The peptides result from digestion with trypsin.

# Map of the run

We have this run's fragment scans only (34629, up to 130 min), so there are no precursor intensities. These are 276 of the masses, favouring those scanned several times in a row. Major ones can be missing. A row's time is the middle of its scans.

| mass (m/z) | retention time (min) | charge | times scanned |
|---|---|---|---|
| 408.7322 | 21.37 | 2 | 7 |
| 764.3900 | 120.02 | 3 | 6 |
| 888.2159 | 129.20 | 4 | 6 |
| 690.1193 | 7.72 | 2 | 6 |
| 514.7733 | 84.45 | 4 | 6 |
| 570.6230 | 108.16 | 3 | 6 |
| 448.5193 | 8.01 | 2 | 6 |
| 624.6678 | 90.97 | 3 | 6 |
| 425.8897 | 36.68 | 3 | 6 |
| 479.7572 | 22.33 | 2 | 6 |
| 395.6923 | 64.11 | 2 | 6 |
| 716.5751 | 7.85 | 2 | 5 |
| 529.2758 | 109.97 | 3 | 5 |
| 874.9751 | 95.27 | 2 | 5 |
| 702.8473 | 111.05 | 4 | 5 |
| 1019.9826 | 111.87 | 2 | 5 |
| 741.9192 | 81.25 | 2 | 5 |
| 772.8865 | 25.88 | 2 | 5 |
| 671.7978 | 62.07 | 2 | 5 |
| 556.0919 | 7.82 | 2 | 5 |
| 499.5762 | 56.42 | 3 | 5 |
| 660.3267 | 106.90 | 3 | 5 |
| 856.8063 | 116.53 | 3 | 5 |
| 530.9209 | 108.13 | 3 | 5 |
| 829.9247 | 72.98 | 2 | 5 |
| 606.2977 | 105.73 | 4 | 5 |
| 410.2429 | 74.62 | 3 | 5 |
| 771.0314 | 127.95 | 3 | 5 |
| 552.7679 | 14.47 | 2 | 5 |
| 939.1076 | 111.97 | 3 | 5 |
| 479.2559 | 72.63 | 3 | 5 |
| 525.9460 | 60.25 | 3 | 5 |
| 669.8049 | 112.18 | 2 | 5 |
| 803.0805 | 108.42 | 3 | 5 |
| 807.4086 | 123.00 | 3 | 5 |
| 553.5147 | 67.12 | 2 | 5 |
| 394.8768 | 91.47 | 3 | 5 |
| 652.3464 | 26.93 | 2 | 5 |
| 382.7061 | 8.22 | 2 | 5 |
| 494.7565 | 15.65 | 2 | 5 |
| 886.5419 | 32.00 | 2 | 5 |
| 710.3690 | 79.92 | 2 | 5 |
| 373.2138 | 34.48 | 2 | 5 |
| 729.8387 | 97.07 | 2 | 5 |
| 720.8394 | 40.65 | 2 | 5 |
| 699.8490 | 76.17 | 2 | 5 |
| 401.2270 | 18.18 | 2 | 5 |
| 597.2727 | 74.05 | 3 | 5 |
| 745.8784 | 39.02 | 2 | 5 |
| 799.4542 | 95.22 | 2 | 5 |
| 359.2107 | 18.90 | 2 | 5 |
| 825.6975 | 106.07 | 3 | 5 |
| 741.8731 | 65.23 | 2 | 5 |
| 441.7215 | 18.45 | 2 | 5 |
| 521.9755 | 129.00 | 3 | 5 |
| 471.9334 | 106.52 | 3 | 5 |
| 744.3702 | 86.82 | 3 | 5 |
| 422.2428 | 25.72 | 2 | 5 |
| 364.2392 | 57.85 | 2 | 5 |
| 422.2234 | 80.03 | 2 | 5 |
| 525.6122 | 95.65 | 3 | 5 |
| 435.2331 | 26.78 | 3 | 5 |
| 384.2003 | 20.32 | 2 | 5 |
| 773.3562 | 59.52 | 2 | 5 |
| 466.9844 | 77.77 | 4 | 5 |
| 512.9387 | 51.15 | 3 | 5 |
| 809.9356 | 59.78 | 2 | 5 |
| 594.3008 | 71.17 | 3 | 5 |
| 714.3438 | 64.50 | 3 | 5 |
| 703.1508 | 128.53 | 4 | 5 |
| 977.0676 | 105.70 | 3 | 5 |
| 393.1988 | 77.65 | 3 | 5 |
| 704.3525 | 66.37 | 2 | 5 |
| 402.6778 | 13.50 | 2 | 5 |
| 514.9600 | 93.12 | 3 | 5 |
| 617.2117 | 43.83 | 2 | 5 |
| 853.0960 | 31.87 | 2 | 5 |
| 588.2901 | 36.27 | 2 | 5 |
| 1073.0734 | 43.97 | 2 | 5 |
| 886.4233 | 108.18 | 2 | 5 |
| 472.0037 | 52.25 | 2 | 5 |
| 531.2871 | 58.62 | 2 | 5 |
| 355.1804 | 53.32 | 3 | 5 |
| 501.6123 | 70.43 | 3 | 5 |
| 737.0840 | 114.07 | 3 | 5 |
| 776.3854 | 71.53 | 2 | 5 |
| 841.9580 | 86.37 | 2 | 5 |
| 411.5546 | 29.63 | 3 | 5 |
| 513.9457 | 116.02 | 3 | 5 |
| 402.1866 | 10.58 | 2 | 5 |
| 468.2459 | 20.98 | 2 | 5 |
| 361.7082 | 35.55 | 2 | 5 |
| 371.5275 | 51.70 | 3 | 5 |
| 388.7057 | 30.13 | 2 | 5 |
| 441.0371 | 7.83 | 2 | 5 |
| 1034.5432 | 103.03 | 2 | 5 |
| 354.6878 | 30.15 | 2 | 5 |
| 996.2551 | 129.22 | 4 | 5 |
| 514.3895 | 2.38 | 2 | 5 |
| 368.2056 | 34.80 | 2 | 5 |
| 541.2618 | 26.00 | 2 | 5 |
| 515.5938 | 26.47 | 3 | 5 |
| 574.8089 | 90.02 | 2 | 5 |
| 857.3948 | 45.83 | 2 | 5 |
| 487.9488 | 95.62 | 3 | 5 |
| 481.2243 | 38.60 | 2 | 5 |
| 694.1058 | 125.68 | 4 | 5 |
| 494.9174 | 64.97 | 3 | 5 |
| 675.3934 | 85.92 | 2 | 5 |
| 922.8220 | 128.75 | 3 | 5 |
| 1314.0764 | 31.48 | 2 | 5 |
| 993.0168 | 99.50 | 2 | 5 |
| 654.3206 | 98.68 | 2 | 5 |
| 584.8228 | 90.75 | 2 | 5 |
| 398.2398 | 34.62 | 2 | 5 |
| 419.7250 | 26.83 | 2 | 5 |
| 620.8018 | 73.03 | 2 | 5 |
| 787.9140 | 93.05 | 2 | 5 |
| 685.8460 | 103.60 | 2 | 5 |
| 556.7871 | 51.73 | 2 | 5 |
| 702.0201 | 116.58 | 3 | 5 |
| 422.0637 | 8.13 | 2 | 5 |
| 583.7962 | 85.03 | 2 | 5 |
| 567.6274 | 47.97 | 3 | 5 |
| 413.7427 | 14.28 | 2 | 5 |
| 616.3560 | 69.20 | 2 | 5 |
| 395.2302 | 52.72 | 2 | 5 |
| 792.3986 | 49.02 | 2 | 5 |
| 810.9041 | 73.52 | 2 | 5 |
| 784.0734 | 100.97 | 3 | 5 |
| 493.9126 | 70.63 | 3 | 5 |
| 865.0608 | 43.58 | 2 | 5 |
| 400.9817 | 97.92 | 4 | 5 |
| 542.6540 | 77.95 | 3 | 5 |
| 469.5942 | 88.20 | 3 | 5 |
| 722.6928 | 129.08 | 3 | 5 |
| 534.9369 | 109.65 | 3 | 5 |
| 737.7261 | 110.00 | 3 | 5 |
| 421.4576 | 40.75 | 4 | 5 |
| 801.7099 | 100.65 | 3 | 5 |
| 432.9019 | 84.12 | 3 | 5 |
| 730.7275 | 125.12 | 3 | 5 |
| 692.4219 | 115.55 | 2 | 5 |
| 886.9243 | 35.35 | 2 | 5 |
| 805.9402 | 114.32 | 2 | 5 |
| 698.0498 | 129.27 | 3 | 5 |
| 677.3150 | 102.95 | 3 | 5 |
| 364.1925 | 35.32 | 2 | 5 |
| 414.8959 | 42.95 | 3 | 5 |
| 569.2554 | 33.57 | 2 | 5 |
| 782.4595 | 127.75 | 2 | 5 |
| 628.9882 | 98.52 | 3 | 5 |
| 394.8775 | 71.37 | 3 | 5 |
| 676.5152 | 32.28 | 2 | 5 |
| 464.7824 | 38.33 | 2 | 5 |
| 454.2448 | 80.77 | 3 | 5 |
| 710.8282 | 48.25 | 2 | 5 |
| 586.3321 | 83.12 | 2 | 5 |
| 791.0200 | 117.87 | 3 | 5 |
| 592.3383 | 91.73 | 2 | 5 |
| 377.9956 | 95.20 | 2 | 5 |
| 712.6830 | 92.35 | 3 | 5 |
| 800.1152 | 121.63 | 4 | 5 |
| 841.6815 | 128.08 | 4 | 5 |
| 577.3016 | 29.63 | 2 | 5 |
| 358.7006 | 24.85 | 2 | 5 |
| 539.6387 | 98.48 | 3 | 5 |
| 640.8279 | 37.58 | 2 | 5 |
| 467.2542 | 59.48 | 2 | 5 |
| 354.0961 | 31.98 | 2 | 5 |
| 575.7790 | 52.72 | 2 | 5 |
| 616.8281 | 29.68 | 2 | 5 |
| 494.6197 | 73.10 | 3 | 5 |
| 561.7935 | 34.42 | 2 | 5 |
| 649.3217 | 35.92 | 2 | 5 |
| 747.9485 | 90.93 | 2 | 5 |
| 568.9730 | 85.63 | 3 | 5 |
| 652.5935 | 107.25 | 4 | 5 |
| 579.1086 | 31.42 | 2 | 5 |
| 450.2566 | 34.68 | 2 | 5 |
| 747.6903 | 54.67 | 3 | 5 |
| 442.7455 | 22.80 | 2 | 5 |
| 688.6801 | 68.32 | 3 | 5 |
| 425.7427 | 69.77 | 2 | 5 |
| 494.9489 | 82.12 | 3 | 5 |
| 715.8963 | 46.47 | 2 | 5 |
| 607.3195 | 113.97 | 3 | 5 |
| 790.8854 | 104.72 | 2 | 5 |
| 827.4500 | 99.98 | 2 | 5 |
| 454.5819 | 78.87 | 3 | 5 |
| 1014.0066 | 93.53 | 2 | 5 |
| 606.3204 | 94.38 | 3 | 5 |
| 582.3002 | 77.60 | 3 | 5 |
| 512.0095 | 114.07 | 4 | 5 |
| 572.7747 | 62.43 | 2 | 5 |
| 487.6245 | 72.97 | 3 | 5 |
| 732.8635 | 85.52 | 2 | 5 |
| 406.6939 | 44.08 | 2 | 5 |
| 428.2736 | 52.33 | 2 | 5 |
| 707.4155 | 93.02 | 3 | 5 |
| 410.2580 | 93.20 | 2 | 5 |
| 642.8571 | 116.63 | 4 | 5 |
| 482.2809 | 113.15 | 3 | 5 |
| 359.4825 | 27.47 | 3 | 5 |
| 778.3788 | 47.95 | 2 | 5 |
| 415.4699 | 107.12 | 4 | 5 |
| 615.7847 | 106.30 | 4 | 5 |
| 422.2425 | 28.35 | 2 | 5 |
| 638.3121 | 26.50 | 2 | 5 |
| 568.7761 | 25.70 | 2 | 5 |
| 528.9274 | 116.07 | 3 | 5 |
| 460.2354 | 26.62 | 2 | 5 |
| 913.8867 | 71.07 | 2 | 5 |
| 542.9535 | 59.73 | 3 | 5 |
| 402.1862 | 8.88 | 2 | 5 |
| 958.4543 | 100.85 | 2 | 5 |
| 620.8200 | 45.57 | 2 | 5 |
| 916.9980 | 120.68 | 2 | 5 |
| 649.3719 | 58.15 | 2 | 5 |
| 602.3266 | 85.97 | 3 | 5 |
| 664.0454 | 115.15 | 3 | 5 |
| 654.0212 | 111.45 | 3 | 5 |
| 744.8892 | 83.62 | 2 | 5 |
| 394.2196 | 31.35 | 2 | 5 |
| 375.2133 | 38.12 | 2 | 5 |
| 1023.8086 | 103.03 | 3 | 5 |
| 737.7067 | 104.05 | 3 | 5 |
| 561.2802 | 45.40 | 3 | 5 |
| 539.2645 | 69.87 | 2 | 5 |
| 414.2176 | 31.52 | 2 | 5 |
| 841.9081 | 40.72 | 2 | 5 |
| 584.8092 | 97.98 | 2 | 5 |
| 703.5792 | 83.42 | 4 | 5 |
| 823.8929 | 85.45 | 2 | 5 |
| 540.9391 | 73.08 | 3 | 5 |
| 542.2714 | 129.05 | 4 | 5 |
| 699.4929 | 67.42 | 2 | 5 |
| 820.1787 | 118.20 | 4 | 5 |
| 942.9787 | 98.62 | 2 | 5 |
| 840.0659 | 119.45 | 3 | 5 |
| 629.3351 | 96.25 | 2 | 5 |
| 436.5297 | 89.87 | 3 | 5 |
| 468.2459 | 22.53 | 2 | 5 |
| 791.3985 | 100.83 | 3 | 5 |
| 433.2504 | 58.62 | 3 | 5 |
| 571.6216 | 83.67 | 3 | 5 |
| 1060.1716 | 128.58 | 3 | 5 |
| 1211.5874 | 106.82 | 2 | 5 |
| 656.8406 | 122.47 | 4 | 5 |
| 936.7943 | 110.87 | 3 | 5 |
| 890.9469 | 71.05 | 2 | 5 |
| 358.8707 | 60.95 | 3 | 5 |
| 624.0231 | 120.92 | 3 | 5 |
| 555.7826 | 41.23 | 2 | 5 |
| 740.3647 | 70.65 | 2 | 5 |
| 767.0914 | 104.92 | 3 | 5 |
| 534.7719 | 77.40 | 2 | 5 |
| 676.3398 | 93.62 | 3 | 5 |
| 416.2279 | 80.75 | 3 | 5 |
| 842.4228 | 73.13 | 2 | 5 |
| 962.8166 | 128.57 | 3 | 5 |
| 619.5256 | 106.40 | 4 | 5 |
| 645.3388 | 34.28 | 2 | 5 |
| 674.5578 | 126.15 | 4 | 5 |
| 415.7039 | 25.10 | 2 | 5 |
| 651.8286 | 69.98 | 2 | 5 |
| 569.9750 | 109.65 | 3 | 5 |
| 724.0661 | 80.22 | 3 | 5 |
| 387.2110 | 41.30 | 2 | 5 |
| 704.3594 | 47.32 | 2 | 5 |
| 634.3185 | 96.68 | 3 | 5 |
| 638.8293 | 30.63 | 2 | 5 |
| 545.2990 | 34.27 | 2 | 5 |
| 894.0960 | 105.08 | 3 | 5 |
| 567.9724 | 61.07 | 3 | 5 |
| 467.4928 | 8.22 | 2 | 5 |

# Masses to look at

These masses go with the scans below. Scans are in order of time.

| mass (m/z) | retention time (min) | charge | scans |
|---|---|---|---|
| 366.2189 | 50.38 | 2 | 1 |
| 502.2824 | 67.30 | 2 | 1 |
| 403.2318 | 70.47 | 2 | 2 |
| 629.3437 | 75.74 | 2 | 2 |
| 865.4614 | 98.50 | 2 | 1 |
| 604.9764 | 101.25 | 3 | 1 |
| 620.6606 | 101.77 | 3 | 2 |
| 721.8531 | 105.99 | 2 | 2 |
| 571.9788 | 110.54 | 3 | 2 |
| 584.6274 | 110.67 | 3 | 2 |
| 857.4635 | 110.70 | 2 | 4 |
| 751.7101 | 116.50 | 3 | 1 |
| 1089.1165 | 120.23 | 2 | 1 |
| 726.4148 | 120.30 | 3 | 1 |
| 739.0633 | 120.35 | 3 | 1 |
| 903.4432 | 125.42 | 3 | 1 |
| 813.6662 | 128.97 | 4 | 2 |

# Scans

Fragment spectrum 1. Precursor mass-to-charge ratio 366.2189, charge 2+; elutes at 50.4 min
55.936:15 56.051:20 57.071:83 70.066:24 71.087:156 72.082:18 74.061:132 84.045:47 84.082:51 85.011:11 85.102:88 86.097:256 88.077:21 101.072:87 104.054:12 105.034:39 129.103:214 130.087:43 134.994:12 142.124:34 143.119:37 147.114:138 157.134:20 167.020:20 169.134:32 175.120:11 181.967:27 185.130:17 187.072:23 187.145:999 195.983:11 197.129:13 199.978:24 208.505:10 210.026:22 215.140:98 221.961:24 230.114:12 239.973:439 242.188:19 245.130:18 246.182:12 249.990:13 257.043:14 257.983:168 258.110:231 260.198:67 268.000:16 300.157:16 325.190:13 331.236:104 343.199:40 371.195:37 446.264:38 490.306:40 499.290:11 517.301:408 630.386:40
Annotation: 147.11 = y1, 260.20 = y2, 331.24 = y3, 446.26 = y4, 517.30 = y5, 630.39 = y6, 215.14 = b2, 129.10 = y1-H2O, 130.09 = y1-NH3, 242.19 = y2-H2O, 499.29 = y5-H2O, 197.13 = b2-H2O, 74.06 = a1, 187.15 = a2, 157.13 = internal IA-CO, 185.13 = internal IA, 187.07 = internal AD, 258.11 = internal ADA, 300.16 = internal IAD, 371.20 = internal IADA, 84.08 = imm. K-NH3, 86.10 = imm. L/I
Best hit: TIADALK (confidence 95%)

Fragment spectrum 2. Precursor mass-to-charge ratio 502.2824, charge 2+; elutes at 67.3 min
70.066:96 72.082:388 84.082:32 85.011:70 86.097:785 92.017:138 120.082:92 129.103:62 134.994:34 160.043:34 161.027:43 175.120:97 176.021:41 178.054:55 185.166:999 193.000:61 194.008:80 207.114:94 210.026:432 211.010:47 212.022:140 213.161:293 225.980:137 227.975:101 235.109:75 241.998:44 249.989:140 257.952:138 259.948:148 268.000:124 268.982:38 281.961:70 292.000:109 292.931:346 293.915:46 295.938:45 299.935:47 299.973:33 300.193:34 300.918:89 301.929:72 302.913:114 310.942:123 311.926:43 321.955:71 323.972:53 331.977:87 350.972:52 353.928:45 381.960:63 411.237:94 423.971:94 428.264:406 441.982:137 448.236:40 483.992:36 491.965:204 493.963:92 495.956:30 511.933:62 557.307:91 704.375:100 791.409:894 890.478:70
Annotation: 175.12 = y1, 428.26 = y4, 557.31 = y5, 704.38 = y6, 791.41 = y7, 890.48 = y8, 213.16 = b2, 300.19 = b3, 411.24 = y4-NH3, 185.17 = a2, 207.11 = internal SF-CO, 235.11 = internal SF, 70.07 = imm. P, 72.08 = imm. V, 86.10 = imm. L/I, 120.08 = imm. F
Best hit: LVSFEPGVR (confidence 99%)

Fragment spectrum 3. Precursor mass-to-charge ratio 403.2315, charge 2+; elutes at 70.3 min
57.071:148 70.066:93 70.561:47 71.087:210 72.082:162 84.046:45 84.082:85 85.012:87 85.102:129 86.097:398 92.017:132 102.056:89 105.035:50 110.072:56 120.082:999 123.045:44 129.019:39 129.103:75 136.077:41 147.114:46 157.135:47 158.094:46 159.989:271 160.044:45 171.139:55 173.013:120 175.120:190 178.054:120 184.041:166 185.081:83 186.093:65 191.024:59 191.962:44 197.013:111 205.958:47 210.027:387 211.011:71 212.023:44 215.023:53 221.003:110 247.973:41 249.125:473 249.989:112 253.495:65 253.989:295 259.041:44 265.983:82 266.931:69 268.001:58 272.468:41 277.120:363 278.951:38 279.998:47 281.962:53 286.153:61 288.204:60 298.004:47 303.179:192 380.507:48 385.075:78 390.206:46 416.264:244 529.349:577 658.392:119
Annotation: 175.12 = y1, 303.18 = y3, 416.26 = y4, 529.35 = y5, 658.39 = y6, 277.12 = b2, 390.21 = b3, 158.09 = y1-NH3, 286.15 = y3-NH3, 249.13 = a2, 84.05 = imm. E-H2O, 86.10 = imm. L/I, 102.06 = imm. E, 120.08 = imm. F
Best hit: FELIGAR (confidence 99%)

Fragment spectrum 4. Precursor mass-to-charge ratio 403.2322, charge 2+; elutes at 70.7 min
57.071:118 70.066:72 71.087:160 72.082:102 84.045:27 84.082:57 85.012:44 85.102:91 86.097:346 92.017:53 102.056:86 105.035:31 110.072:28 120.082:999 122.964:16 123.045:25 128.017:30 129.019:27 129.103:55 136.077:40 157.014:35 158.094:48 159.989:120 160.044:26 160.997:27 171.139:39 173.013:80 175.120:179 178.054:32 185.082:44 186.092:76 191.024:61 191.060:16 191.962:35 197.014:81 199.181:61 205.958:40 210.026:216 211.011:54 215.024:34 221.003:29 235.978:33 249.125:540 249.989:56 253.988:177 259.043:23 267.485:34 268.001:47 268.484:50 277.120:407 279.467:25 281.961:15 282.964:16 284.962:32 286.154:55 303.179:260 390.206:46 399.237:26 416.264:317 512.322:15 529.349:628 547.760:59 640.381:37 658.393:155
The same precursor as scan 3 and at about the same time. The peaks in common include scan 3's b2, b3, y1, y3, y4, y5 and y6.
Annotation: 175.12 = y1, 303.18 = y3, 416.26 = y4, 529.35 = y5, 658.39 = y6, 277.12 = b2, 390.21 = b3, 158.09 = y1-NH3, 286.15 = y3-NH3, 399.24 = y4-NH3, 512.32 = y5-NH3, 640.38 = y6-H2O, 249.13 = a2, 84.05 = imm. E-H2O, 86.10 = imm. L/I, 102.06 = imm. E, 120.08 = imm. F
Best hit: FELIGAR (confidence 99%)

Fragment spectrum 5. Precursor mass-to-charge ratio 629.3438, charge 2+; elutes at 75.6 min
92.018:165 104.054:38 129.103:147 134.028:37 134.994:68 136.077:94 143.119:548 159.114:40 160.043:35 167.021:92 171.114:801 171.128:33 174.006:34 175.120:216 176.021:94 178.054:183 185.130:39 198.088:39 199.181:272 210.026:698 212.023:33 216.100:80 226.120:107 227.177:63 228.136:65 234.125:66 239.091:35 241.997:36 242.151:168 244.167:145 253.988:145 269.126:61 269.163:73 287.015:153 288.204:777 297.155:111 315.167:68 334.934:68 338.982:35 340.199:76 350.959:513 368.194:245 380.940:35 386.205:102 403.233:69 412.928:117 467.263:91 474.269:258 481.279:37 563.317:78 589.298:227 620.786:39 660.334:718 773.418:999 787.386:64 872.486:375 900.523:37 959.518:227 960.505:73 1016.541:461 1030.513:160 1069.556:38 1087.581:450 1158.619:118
Annotation: 175.12 = y1, 288.20 = y2, 403.23 = y3, 474.27 = y4, 589.30 = y5, 660.33 = y6, 773.42 = y7, 872.49 = y8, 959.52 = y9, 1016.54 = y10, 1087.58 = y11, 1158.62 = y12, 171.11 = b2, 242.15 = b3, 386.21 = b5, 368.19 = b5-H2O, 467.26 = b6-H2O, 143.12 = a2, 185.13 = internal LA, 198.09 = internal AGS-H2O, 216.10 = internal AGS, 315.17 = internal AGSV
Best hit: VAAGSVLADADIR (confidence 99%)

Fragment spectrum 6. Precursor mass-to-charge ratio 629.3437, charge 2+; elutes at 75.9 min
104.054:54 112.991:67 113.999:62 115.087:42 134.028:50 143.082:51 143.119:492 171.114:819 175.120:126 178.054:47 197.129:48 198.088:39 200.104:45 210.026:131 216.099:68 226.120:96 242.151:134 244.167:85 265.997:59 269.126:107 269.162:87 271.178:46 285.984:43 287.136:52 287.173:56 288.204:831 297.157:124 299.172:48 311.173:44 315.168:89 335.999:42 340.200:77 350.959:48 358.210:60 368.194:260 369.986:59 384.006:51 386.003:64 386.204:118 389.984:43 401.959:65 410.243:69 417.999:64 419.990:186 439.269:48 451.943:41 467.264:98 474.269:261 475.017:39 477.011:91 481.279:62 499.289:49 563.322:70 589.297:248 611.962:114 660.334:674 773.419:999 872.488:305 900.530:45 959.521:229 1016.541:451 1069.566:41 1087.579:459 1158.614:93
Same precursor as scan 5 and at about the same time. Shared peaks include that scan's y5, y6, y7, y8, y9, y10, y11 and y12.
Annotation: 175.12 = y1, 288.20 = y2, 474.27 = y4, 589.30 = y5, 660.33 = y6, 773.42 = y7, 872.49 = y8, 959.52 = y9, 1016.54 = y10, 1087.58 = y11, 1158.61 = y12, 171.11 = b2, 242.15 = b3, 299.17 = b4, 386.20 = b5, 271.18 = y2-NH3, 1069.57 = y11-H2O, 368.19 = b5-H2O, 467.26 = b6-H2O, 143.12 = a2, 358.21 = a5, 115.09 = internal AA-CO, 143.08 = internal AA, 198.09 = internal AGS-H2O, 200.10 = internal AAG, 216.10 = internal AGS, 287.14 = internal AAGS, 315.17 = internal AGSV
Best hit: VAAGSVLADADIR (confidence 99%)

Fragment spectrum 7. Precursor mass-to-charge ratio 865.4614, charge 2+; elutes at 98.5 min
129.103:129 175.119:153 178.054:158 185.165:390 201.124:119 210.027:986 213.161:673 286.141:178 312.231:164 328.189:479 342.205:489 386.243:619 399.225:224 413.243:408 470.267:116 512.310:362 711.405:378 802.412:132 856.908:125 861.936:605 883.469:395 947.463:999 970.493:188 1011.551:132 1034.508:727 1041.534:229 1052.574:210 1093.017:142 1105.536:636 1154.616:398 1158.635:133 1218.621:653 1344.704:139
Annotation: 175.12 = y1, 947.46 = y9, 1034.51 = y10, 1105.54 = y11, 1218.62 = y12, 342.21 = b3, 413.24 = b4, 512.31 = b5, 883.47 = y9-CH4SO, 1041.53 = y11-CH4SO, 1154.62 = y12-CH4SO, 286.14 = internal DAV, 399.23 = internal LDAV
Best hit: LLDAVLASPEVGAAM[Oxidation]TR (confidence 90%)

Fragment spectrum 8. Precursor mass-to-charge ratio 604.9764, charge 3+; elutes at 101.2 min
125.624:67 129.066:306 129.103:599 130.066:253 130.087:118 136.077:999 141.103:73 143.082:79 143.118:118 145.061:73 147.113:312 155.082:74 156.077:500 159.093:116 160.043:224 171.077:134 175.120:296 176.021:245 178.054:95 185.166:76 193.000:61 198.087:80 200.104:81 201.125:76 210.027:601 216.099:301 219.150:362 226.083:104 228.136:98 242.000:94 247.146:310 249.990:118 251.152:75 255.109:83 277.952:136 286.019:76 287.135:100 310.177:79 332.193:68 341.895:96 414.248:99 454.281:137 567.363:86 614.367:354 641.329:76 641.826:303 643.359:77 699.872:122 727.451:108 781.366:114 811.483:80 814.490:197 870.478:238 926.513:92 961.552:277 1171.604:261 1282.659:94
Annotation: 156.08 = y1, 454.28 = y4, 567.36 = y5, 811.48 = y7, 926.51 = y8, 1171.60 = y10, 699.87 = y12^2, 129.07 = b2, 216.10 = b3, 641.33 = y11-H2O^2, 641.83 = y11-NH3^2, 198.09 = b3-H2O, 255.11 = b4-H2O, 200.10 = internal GAA, 287.14 = internal ASGA
Best hit: GASGAAVQNMDLMLGLKH (confidence 98%)

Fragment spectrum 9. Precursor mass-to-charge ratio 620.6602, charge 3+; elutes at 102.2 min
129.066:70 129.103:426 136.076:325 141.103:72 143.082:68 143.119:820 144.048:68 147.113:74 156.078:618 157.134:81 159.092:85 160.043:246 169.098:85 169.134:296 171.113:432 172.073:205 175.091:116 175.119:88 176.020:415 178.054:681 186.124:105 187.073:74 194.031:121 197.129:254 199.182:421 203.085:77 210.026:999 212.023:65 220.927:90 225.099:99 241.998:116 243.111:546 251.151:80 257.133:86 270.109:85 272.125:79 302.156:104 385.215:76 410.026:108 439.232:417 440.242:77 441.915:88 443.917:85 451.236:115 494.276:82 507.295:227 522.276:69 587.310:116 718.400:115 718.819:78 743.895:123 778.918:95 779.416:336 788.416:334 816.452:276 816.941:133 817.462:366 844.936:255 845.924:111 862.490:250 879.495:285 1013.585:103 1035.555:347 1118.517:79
Annotation: none made
Best hit: no peptide assigned

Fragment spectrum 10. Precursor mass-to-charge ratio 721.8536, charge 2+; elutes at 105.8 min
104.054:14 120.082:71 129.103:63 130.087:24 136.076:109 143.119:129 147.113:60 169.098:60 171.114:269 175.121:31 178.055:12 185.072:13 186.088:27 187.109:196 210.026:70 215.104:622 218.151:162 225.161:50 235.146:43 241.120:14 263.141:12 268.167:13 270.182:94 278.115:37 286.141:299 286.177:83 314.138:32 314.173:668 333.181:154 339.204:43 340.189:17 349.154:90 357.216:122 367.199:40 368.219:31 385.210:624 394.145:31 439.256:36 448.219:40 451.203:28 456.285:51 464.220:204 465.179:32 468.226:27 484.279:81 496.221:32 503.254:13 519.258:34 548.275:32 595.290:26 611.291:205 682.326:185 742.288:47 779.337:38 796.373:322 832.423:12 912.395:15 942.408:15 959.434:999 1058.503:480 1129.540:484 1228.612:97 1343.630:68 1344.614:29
Annotation: 147.11 = y1, 218.15 = y2, 333.18 = y3, 464.22 = y4, 611.29 = y5, 682.33 = y6, 796.37 = y7, 959.43 = y8, 1058.50 = y9, 1129.54 = y10, 1228.61 = y11, 1343.63 = y12, 215.10 = b2, 314.17 = b3, 385.21 = b4, 484.28 = b5, 832.42 = b8, 129.10 = y1-H2O, 130.09 = y1-NH3, 779.34 = y7-NH3, 942.41 = y8-NH3, 367.20 = b4-H2O, 187.11 = a2, 286.18 = a3, 357.22 = a4, 456.29 = a5, 143.12 = internal VA-CO, 171.11 = internal VA, 186.09 = internal NA, 235.15 = internal VY-CO, 263.14 = internal VY, 270.18 = internal VAV, 278.12 = internal YN, 286.14 = internal DVA, 349.15 = internal YNA, 394.15 = internal FMD, 448.22 = internal AVYN, 465.18 = internal AFMD, 496.22 = internal YNAF, 104.05 = imm. M, 120.08 = imm. F, 136.08 = imm. Y
Best hit: VDVAVYNAFMDAK (confidence 99%)

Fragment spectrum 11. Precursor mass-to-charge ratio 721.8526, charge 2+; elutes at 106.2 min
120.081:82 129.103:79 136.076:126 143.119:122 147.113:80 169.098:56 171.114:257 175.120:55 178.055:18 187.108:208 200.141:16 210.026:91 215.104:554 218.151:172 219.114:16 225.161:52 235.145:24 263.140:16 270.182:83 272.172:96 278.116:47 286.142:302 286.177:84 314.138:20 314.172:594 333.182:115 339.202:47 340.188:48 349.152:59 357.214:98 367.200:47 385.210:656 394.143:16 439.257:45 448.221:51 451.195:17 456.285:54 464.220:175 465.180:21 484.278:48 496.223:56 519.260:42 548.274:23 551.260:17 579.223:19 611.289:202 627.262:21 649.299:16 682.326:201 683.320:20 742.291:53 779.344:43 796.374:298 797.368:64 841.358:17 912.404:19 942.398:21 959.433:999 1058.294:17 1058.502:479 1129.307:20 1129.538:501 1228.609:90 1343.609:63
Same precursor as scan 10 and at about the same time. Shared peaks include that scan's y4, y5, y6, y7, y8, y9, y10 and y11.
Annotation: 147.11 = y1, 218.15 = y2, 333.18 = y3, 464.22 = y4, 611.29 = y5, 682.33 = y6, 796.37 = y7, 959.43 = y8, 1058.50 = y9, 1129.54 = y10, 1228.61 = y11, 215.10 = b2, 314.17 = b3, 385.21 = b4, 484.28 = b5, 129.10 = y1-H2O, 200.14 = y2-H2O, 779.34 = y7-NH3, 367.20 = b4-H2O, 187.11 = a2, 286.18 = a3, 357.21 = a4, 456.29 = a5, 143.12 = internal VA-CO, 171.11 = internal VA, 219.11 = internal AF, 235.15 = internal VY-CO, 263.14 = internal VY, 270.18 = internal VAV, 278.12 = internal YN, 286.14 = internal DVA, 349.15 = internal YNA, 394.14 = internal FMD, 448.22 = internal AVYN, 465.18 = internal AFMD, 496.22 = internal YNAF, 120.08 = imm. F, 136.08 = imm. Y
Best hit: VDVAVYNAFMDAK (confidence 99%)

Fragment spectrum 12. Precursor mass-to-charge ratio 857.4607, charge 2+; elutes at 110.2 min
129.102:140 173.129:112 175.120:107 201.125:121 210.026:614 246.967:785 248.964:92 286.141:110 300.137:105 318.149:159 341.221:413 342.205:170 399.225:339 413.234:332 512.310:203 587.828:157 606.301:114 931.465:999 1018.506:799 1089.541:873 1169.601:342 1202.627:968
Compared with scan 7, this peptide measures about 16.00 Da lighter. Shared peaks include that scan's b3, b5 and y1. Moved by the same mass: scan 7's y9 to 931.47, y10 to 1018.51, y11 to 1089.54, y12 to 1202.63.
Annotation: 175.12 = y1, 606.30 = y6, 931.47 = y9, 1018.51 = y10, 1089.54 = y11, 1202.63 = y12, 342.21 = b3, 512.31 = b5, 286.14 = internal DAV, 399.23 = internal LDAV
Best hit: LLDAVLASPEVGAAMTR (confidence 99%)

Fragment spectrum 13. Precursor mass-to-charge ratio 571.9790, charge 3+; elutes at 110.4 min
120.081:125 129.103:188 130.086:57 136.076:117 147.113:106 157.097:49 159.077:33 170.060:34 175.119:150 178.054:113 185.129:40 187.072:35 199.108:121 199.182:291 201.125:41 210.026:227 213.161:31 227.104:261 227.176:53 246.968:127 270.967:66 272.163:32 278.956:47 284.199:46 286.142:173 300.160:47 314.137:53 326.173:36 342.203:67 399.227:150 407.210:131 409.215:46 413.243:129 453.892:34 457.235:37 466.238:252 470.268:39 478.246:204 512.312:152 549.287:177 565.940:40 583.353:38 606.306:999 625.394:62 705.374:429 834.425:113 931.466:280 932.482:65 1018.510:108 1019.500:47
Same neutral mass as scan 12, in a different charge state and at about the same time. Shared peaks include that scan's b3, b5, y1, y6, y9 and y10.
Annotation: 175.12 = y1, 407.21 = y3, 478.25 = y4, 549.29 = y5, 606.31 = y6, 705.37 = y7, 834.43 = y8, 931.47 = y9, 466.24 = y9^2, 1018.51 = y10, 227.18 = b2, 342.20 = b3, 413.24 = b4, 512.31 = b5, 625.39 = b6, 457.24 = y9-H2O^2, 199.18 = a2, 129.10 = internal VG-CO, 157.10 = internal VG, 159.08 = internal AS, 185.13 = internal LA, 187.07 = internal DA, 199.11 = internal PE-CO, 213.16 = internal VL, 227.10 = internal PE, 272.16 = internal LAS, 284.20 = internal AVL, 286.14 = internal DAV, 300.16 = internal LDA, 314.14 = internal SPE, 326.17 = internal PEV, 399.23 = internal LDAV
Best hit: LLDAVLASPEVGAAMTR (confidence 99%)

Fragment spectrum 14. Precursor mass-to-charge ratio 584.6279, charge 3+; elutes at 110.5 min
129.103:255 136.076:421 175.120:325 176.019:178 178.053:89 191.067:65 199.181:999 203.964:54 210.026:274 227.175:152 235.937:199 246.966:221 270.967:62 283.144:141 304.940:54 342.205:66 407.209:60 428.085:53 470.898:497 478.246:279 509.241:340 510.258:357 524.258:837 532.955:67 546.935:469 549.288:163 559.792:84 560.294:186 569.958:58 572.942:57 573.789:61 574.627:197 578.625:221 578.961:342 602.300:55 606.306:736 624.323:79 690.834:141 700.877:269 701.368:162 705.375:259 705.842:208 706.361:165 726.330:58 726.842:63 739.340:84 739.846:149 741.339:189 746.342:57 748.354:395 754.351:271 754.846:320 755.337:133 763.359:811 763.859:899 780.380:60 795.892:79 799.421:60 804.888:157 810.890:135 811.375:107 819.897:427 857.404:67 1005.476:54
Against scan 13, this peptide measures about 37.95 Da heavier. Shared peaks include scan 13's b2, b3, y1, y3, y4, y5, y6 and y7.
Annotation: 175.12 = y1, 407.21 = y3, 478.25 = y4, 549.29 = y5, 606.31 = y6, 705.38 = y7, 705.84 = y14^2, 470.90 = y14^3, 763.36 = y15^2, 509.24 = y15^3, 819.90 = y16^2, 546.94 = y16^3, 227.18 = b2, 342.21 = b3, 754.35 = y15-H2O^2, 754.85 = y15-NH3^2, 810.89 = y16-H2O^2, 199.18 = a2, 578.63 = p-H2O^3, 578.96 = p-NH3^3, 763.86 = y15^2+i
Best hit: LLDAVLASPEVGAAMTR + a calcium ion in place of two protons (+37.947 Da) (site open) (confidence 90%)

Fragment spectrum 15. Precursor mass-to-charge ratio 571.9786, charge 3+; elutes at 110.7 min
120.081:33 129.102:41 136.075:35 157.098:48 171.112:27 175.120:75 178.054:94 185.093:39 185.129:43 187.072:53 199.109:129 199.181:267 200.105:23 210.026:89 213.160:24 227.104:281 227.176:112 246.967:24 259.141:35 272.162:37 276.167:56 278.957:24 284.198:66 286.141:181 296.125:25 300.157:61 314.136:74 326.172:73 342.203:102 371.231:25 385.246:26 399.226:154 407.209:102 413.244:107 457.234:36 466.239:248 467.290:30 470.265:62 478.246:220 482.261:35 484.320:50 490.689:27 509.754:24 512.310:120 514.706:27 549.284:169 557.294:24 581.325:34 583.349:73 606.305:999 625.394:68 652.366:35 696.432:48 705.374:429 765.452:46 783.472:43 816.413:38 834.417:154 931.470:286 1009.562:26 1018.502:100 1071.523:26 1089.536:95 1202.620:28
Same precursor as scan 13 and at about the same time. Recurring here: scan 13's y4, y5, y6, y7, y8, y9, y9^2 and y10.
Annotation: 175.12 = y1, 276.17 = y2, 407.21 = y3, 478.25 = y4, 549.28 = y5, 606.31 = y6, 705.37 = y7, 834.42 = y8, 931.47 = y9, 466.24 = y9^2, 1018.50 = y10, 509.75 = y10^2, 1089.54 = y11, 1202.62 = y12, 227.18 = b2, 342.20 = b3, 413.24 = b4, 512.31 = b5, 625.39 = b6, 696.43 = b7, 1009.56 = b10, 259.14 = y2-NH3, 816.41 = y8-H2O, 457.23 = y9-H2O^2, 1071.52 = y11-H2O, 765.45 = b8-H2O, 199.18 = a2, 385.25 = a4, 129.10 = internal VG-CO, 157.10 = internal VG, 171.11 = internal AV, 185.09 = internal SP, 185.13 = internal LA, 187.07 = internal DA, 199.11 = internal PE-CO, 200.11 = internal GAA, 213.16 = internal VL, 227.10 = internal PE, 272.16 = internal LAS, 284.20 = internal AVL, 286.14 = internal DAV, 296.13 = internal SPE-H2O, 300.16 = internal LDA, 314.14 = internal SPE, 326.17 = internal PEV, 371.23 = internal VLAS, 399.23 = internal LDAV
Best hit: LLDAVLASPEVGAAMTR (confidence 99%)

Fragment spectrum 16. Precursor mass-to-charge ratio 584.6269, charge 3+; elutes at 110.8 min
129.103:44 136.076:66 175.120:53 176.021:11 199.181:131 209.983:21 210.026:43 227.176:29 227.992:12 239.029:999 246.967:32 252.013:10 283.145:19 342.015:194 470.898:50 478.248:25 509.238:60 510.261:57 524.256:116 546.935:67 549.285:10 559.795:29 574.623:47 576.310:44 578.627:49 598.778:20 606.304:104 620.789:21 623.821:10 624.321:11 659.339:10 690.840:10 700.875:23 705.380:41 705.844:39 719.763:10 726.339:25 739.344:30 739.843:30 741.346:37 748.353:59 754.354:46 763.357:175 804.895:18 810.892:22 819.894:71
The same precursor as scan 14 and at about the same time. Shared peaks include that scan's y6, y7, y14^2, y14^3, y15^2, y15^3, y16^2 and y16^3.
Annotation: 175.12 = y1, 478.25 = y4, 549.29 = y5, 606.30 = y6, 705.38 = y7, 620.79 = y12^2, 705.84 = y14^2, 470.90 = y14^3, 763.36 = y15^2, 509.24 = y15^3, 819.89 = y16^2, 546.94 = y16^3, 227.18 = b2, 754.35 = y15-H2O^2, 810.89 = y16-H2O^2, 199.18 = a2, 578.63 = p-H2O^3
Best hit: LLDAVLASPEVGAAMTR with a calcium ion in place of two protons (+37.947 Da) (unlocalised) (confidence 90%)

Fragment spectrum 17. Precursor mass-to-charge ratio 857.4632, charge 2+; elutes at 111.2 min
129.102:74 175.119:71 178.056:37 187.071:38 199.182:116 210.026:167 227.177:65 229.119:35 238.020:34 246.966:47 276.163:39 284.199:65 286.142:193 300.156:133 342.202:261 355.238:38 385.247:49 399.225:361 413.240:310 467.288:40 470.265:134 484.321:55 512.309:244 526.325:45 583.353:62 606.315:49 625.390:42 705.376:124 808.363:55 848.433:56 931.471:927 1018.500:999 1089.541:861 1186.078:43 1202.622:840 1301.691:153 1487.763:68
Same neutral mass as scan 15, in a different charge state. Shared peaks include that scan's b6, y1, y2, y7, y9, y10, y11 and y12.
Annotation: 175.12 = y1, 276.16 = y2, 705.38 = y7, 931.47 = y9, 1018.50 = y10, 1089.54 = y11, 1202.62 = y12, 1301.69 = y13, 1487.76 = y15, 227.18 = b2, 342.20 = b3, 413.24 = b4, 512.31 = b5, 625.39 = b6, 199.18 = a2, 385.25 = a4, 187.07 = internal DA, 229.12 = internal LD, 284.20 = internal AVL, 286.14 = internal DAV, 300.16 = internal LDA, 355.24 = internal AVLA, 399.23 = internal LDAV
Best hit: LLDAVLASPEVGAAMTR (confidence 99%)

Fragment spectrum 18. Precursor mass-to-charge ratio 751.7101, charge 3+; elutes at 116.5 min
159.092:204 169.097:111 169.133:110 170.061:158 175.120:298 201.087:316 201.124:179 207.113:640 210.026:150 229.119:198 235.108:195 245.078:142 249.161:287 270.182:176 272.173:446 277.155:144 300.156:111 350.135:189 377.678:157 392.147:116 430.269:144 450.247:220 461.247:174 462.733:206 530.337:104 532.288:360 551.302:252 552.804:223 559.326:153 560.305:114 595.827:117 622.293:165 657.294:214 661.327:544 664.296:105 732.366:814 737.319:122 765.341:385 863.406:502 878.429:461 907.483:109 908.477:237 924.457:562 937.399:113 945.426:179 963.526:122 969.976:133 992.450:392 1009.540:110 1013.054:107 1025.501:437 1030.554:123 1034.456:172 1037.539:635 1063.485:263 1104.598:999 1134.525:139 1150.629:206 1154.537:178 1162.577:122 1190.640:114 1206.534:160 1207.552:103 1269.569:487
Annotation: 175.12 = y1, 461.25 = y4, 532.29 = y5, 661.33 = y6, 732.37 = y7, 863.41 = y8, 992.45 = y9, 1063.49 = y10, 1134.53 = y11, 270.18 = b3, 530.34 = b5, 1190.64 = b13, 1030.55 = b11-H2O
Best hit: IGVLFSSSGVTAAAEMAEANATR (confidence 99%)
Probably mixed in: IYAEVVGYGLTGDAHHITAPAEDGDGAFR, charge 4, m/z 751.36; its peaks: 277.16 = b2, 450.25 = y4, 622.29 = y6, 737.32 = y7, 937.40 = y9, 1034.46 = y10

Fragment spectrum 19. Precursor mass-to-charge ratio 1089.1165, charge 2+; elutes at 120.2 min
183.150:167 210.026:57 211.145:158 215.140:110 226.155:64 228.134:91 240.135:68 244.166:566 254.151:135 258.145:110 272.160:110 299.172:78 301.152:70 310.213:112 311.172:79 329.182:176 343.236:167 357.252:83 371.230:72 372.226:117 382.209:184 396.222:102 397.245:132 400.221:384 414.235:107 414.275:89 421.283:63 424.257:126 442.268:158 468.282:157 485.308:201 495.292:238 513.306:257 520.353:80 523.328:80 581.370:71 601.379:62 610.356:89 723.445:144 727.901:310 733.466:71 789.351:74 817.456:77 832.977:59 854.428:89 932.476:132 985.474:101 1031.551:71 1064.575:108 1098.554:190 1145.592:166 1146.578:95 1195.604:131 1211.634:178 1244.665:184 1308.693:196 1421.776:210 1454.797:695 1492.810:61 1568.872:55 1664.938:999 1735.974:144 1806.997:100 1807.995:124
Annotation: 244.17 = y2, 357.25 = y3, 601.38 = y5, 817.46 = y7, 932.48 = y8, 1031.55 = y9, 1145.59 = y10, 1244.67 = y11, 1454.80 = y13, 727.90 = y13^2, 1664.94 = y15, 832.98 = y15^2, 1735.97 = y16, 1807.00 = y17, 215.14 = b2, 272.16 = b3, 371.23 = b4, 442.27 = b5, 513.31 = b6, 610.36 = b7, 723.45 = b8, 226.16 = y2-H2O, 254.15 = b3-H2O, 424.26 = b5-H2O, 495.29 = b6-H2O, 343.24 = a4, 414.28 = a5, 485.31 = a6, 183.15 = internal PL-CO, 211.15 = internal PL, 228.13 = internal GVA, 240.14 = internal AAP, 258.15 = internal TGV, 299.17 = internal GVAA, 310.21 = internal PIV, 329.18 = internal TGVA, 421.28 = internal PLPI, 520.35 = internal PLPIV, 523.33 = internal PIVNV, 1808.00 = y17+i
Best hit: LTGVAAPLPIVNVDTDMIIPK (confidence 99%)

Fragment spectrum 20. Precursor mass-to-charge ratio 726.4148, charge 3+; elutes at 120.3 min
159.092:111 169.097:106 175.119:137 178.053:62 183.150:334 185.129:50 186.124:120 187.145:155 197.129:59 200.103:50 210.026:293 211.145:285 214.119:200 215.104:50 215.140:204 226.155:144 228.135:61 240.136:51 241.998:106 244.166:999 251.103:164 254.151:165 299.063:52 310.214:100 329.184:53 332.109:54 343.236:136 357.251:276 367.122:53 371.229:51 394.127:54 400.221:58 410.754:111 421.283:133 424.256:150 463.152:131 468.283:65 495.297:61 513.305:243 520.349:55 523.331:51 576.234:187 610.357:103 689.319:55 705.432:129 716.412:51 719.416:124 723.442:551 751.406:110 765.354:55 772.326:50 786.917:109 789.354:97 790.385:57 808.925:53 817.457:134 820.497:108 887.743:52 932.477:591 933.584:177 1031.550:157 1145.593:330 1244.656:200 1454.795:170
Same neutral mass as scan 19, at another charge and at about the same time. The peaks in common include that scan's y2, y3, y7, y8, y9, y10, y11 and y13.
Annotation: 244.17 = y2, 357.25 = y3, 716.41 = y6, 817.46 = y7, 932.48 = y8, 1031.55 = y9, 1145.59 = y10, 1244.66 = y11, 1454.80 = y13, 215.14 = b2, 371.23 = b4, 513.31 = b6, 610.36 = b7, 723.44 = b8, 820.50 = b9, 933.58 = b10, 226.16 = y2-H2O, 400.22 = y7-H2O^2, 197.13 = b2-H2O, 254.15 = b3-H2O, 424.26 = b5-H2O, 495.30 = b6-H2O, 705.43 = b8-H2O, 187.15 = a2, 343.24 = a4, 169.10 = internal AP, 183.15 = internal PL-CO, 186.12 = internal VN-CO, 211.15 = internal PL, 214.12 = internal VN, 215.10 = internal VD, 228.14 = internal GVA, 240.14 = internal AAP, 310.21 = internal PIV, 329.18 = internal TGVA, 332.11 = internal DTD, 421.28 = internal PLPI, 463.15 = internal DTDM, 520.35 = internal PLPIV
Best hit: LTGVAAPLPIVNVDTDMIIPK (confidence 99%)

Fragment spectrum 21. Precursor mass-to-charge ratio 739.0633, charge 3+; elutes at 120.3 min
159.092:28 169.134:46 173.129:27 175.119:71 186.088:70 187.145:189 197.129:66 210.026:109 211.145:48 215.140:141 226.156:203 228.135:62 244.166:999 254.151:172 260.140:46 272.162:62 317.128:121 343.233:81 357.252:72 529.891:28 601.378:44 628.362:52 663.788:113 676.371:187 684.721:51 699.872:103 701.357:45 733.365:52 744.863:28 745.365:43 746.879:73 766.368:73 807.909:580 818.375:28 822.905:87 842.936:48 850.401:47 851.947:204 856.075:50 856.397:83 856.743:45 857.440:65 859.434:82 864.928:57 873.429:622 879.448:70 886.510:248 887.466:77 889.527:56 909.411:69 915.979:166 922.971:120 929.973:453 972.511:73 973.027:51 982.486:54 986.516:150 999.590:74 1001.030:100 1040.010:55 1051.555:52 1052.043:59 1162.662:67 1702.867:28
Against scan 20, the neutral mass is about 37.95 Da heavier. The peaks in common include that scan's b2, y2 and y3.
Annotation: 244.17 = y2, 357.25 = y3, 601.38 = y5, 746.88 = y13^2, 851.95 = y15^2, 887.47 = y16^2, 972.51 = y18^2, 1001.03 = y19^2, 1051.56 = y20^2, 215.14 = b2, 272.16 = b3, 226.16 = y2-H2O, 842.94 = y15-H2O^2, 197.13 = b2-H2O, 254.15 = b3-H2O, 187.15 = a2, 228.14 = internal GVA
Best hit: LTGVAAPLPIVNVDTDMIIPK and a calcium ion in place of two protons (+37.947 Da), position not fixed by the fragments (confidence 90%)

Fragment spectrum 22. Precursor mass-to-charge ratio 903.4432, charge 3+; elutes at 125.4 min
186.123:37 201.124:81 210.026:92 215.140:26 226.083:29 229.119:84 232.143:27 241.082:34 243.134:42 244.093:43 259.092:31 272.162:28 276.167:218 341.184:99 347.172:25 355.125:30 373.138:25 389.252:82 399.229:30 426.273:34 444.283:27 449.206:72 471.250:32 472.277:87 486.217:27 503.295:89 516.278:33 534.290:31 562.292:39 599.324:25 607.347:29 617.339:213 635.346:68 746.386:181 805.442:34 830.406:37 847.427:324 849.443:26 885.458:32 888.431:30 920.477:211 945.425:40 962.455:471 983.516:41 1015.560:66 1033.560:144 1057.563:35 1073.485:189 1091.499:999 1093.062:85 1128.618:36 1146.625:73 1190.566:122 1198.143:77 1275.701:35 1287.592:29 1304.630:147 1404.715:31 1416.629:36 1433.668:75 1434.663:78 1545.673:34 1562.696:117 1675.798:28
Annotation: 276.17 = y2, 389.25 = y3, 503.30 = y4, 617.34 = y5, 746.39 = y6, 847.43 = y7, 962.46 = y8, 1091.50 = y9, 1190.57 = y10, 1304.63 = y11, 1433.67 = y12, 1562.70 = y13, 1675.80 = y14, 272.16 = b3, 472.28 = b5, 635.35 = b6, 805.44 = b8, 920.48 = b9, 1033.56 = b10, 1275.70 = b12, 1404.72 = b13, 186.12 = y3-H2O^2, 599.32 = y5-H2O, 830.41 = y7-NH3, 945.43 = y8-NH3, 1073.49 = y9-H2O, 1287.59 = y11-NH3, 1416.63 = y12-NH3, 1545.67 = y13-NH3, 341.18 = b4-H2O, 1015.56 = b10-H2O, 1128.62 = b11-H2O, 444.28 = a5, 607.35 = a6, 201.12 = internal SL, 215.14 = internal IT, 226.08 = internal EN-H2O, 229.12 = internal LD, 241.08 = internal EE-H2O, 243.13 = internal LE, 244.09 = internal EN, 259.09 = internal EE, 355.13 = internal EEN-H2O, 373.14 = internal EEN, 449.21 = internal YGLD, 486.22 = internal LEEN, 1434.66 = y12+i
Best hit: LASSLYGLDILEENVEDTENNITR (confidence 99%)

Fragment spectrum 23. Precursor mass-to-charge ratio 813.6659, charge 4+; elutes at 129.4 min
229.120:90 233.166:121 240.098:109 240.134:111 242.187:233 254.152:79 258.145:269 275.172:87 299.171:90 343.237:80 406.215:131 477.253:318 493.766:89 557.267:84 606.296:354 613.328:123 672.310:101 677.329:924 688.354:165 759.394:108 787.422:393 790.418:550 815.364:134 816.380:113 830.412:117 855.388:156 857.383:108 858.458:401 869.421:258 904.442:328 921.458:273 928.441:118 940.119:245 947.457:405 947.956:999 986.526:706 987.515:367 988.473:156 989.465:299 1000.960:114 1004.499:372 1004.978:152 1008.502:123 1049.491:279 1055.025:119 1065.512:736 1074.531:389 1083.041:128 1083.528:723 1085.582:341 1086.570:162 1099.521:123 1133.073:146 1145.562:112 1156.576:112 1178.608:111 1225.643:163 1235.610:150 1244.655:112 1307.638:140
Annotation: none made
Best hit: unidentified

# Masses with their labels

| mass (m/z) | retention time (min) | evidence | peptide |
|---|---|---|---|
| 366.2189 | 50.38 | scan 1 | TIADALK |
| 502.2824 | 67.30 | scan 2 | LVSFEPGVR |
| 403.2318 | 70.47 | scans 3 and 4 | FELIGAR |
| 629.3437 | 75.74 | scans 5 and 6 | VAAGSVLADADIR |
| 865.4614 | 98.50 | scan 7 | LLDAVLASPEVGAAM[Oxidation]TR |
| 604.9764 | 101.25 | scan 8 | GASGAAVQNMDLMLGLKH |
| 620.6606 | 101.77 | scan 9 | unassigned |
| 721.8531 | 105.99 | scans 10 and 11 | VDVAVYNAFMDAK |
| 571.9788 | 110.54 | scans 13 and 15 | LLDAVLASPEVGAAMTR |
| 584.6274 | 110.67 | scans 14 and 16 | LLDAVLASPEVGAAMTR, carrying a calcium ion in place of two protons (+37.947 Da) at an undetermined site |
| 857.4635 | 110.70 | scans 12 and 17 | LLDAVLASPEVGAAMTR |
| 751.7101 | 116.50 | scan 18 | IGVLFSSSGVTAAAEMAEANATR |
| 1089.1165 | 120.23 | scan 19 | LTGVAAPLPIVNVDTDMIIPK |
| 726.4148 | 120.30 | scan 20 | LTGVAAPLPIVNVDTDMIIPK |
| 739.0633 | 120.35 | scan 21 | LTGVAAPLPIVNVDTDMIIPK with a calcium ion in place of two protons (+37.947 Da) (unlocalised) |
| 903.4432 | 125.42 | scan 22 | LASSLYGLDILEENVEDTENNITR |
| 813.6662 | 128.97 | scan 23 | unassigned |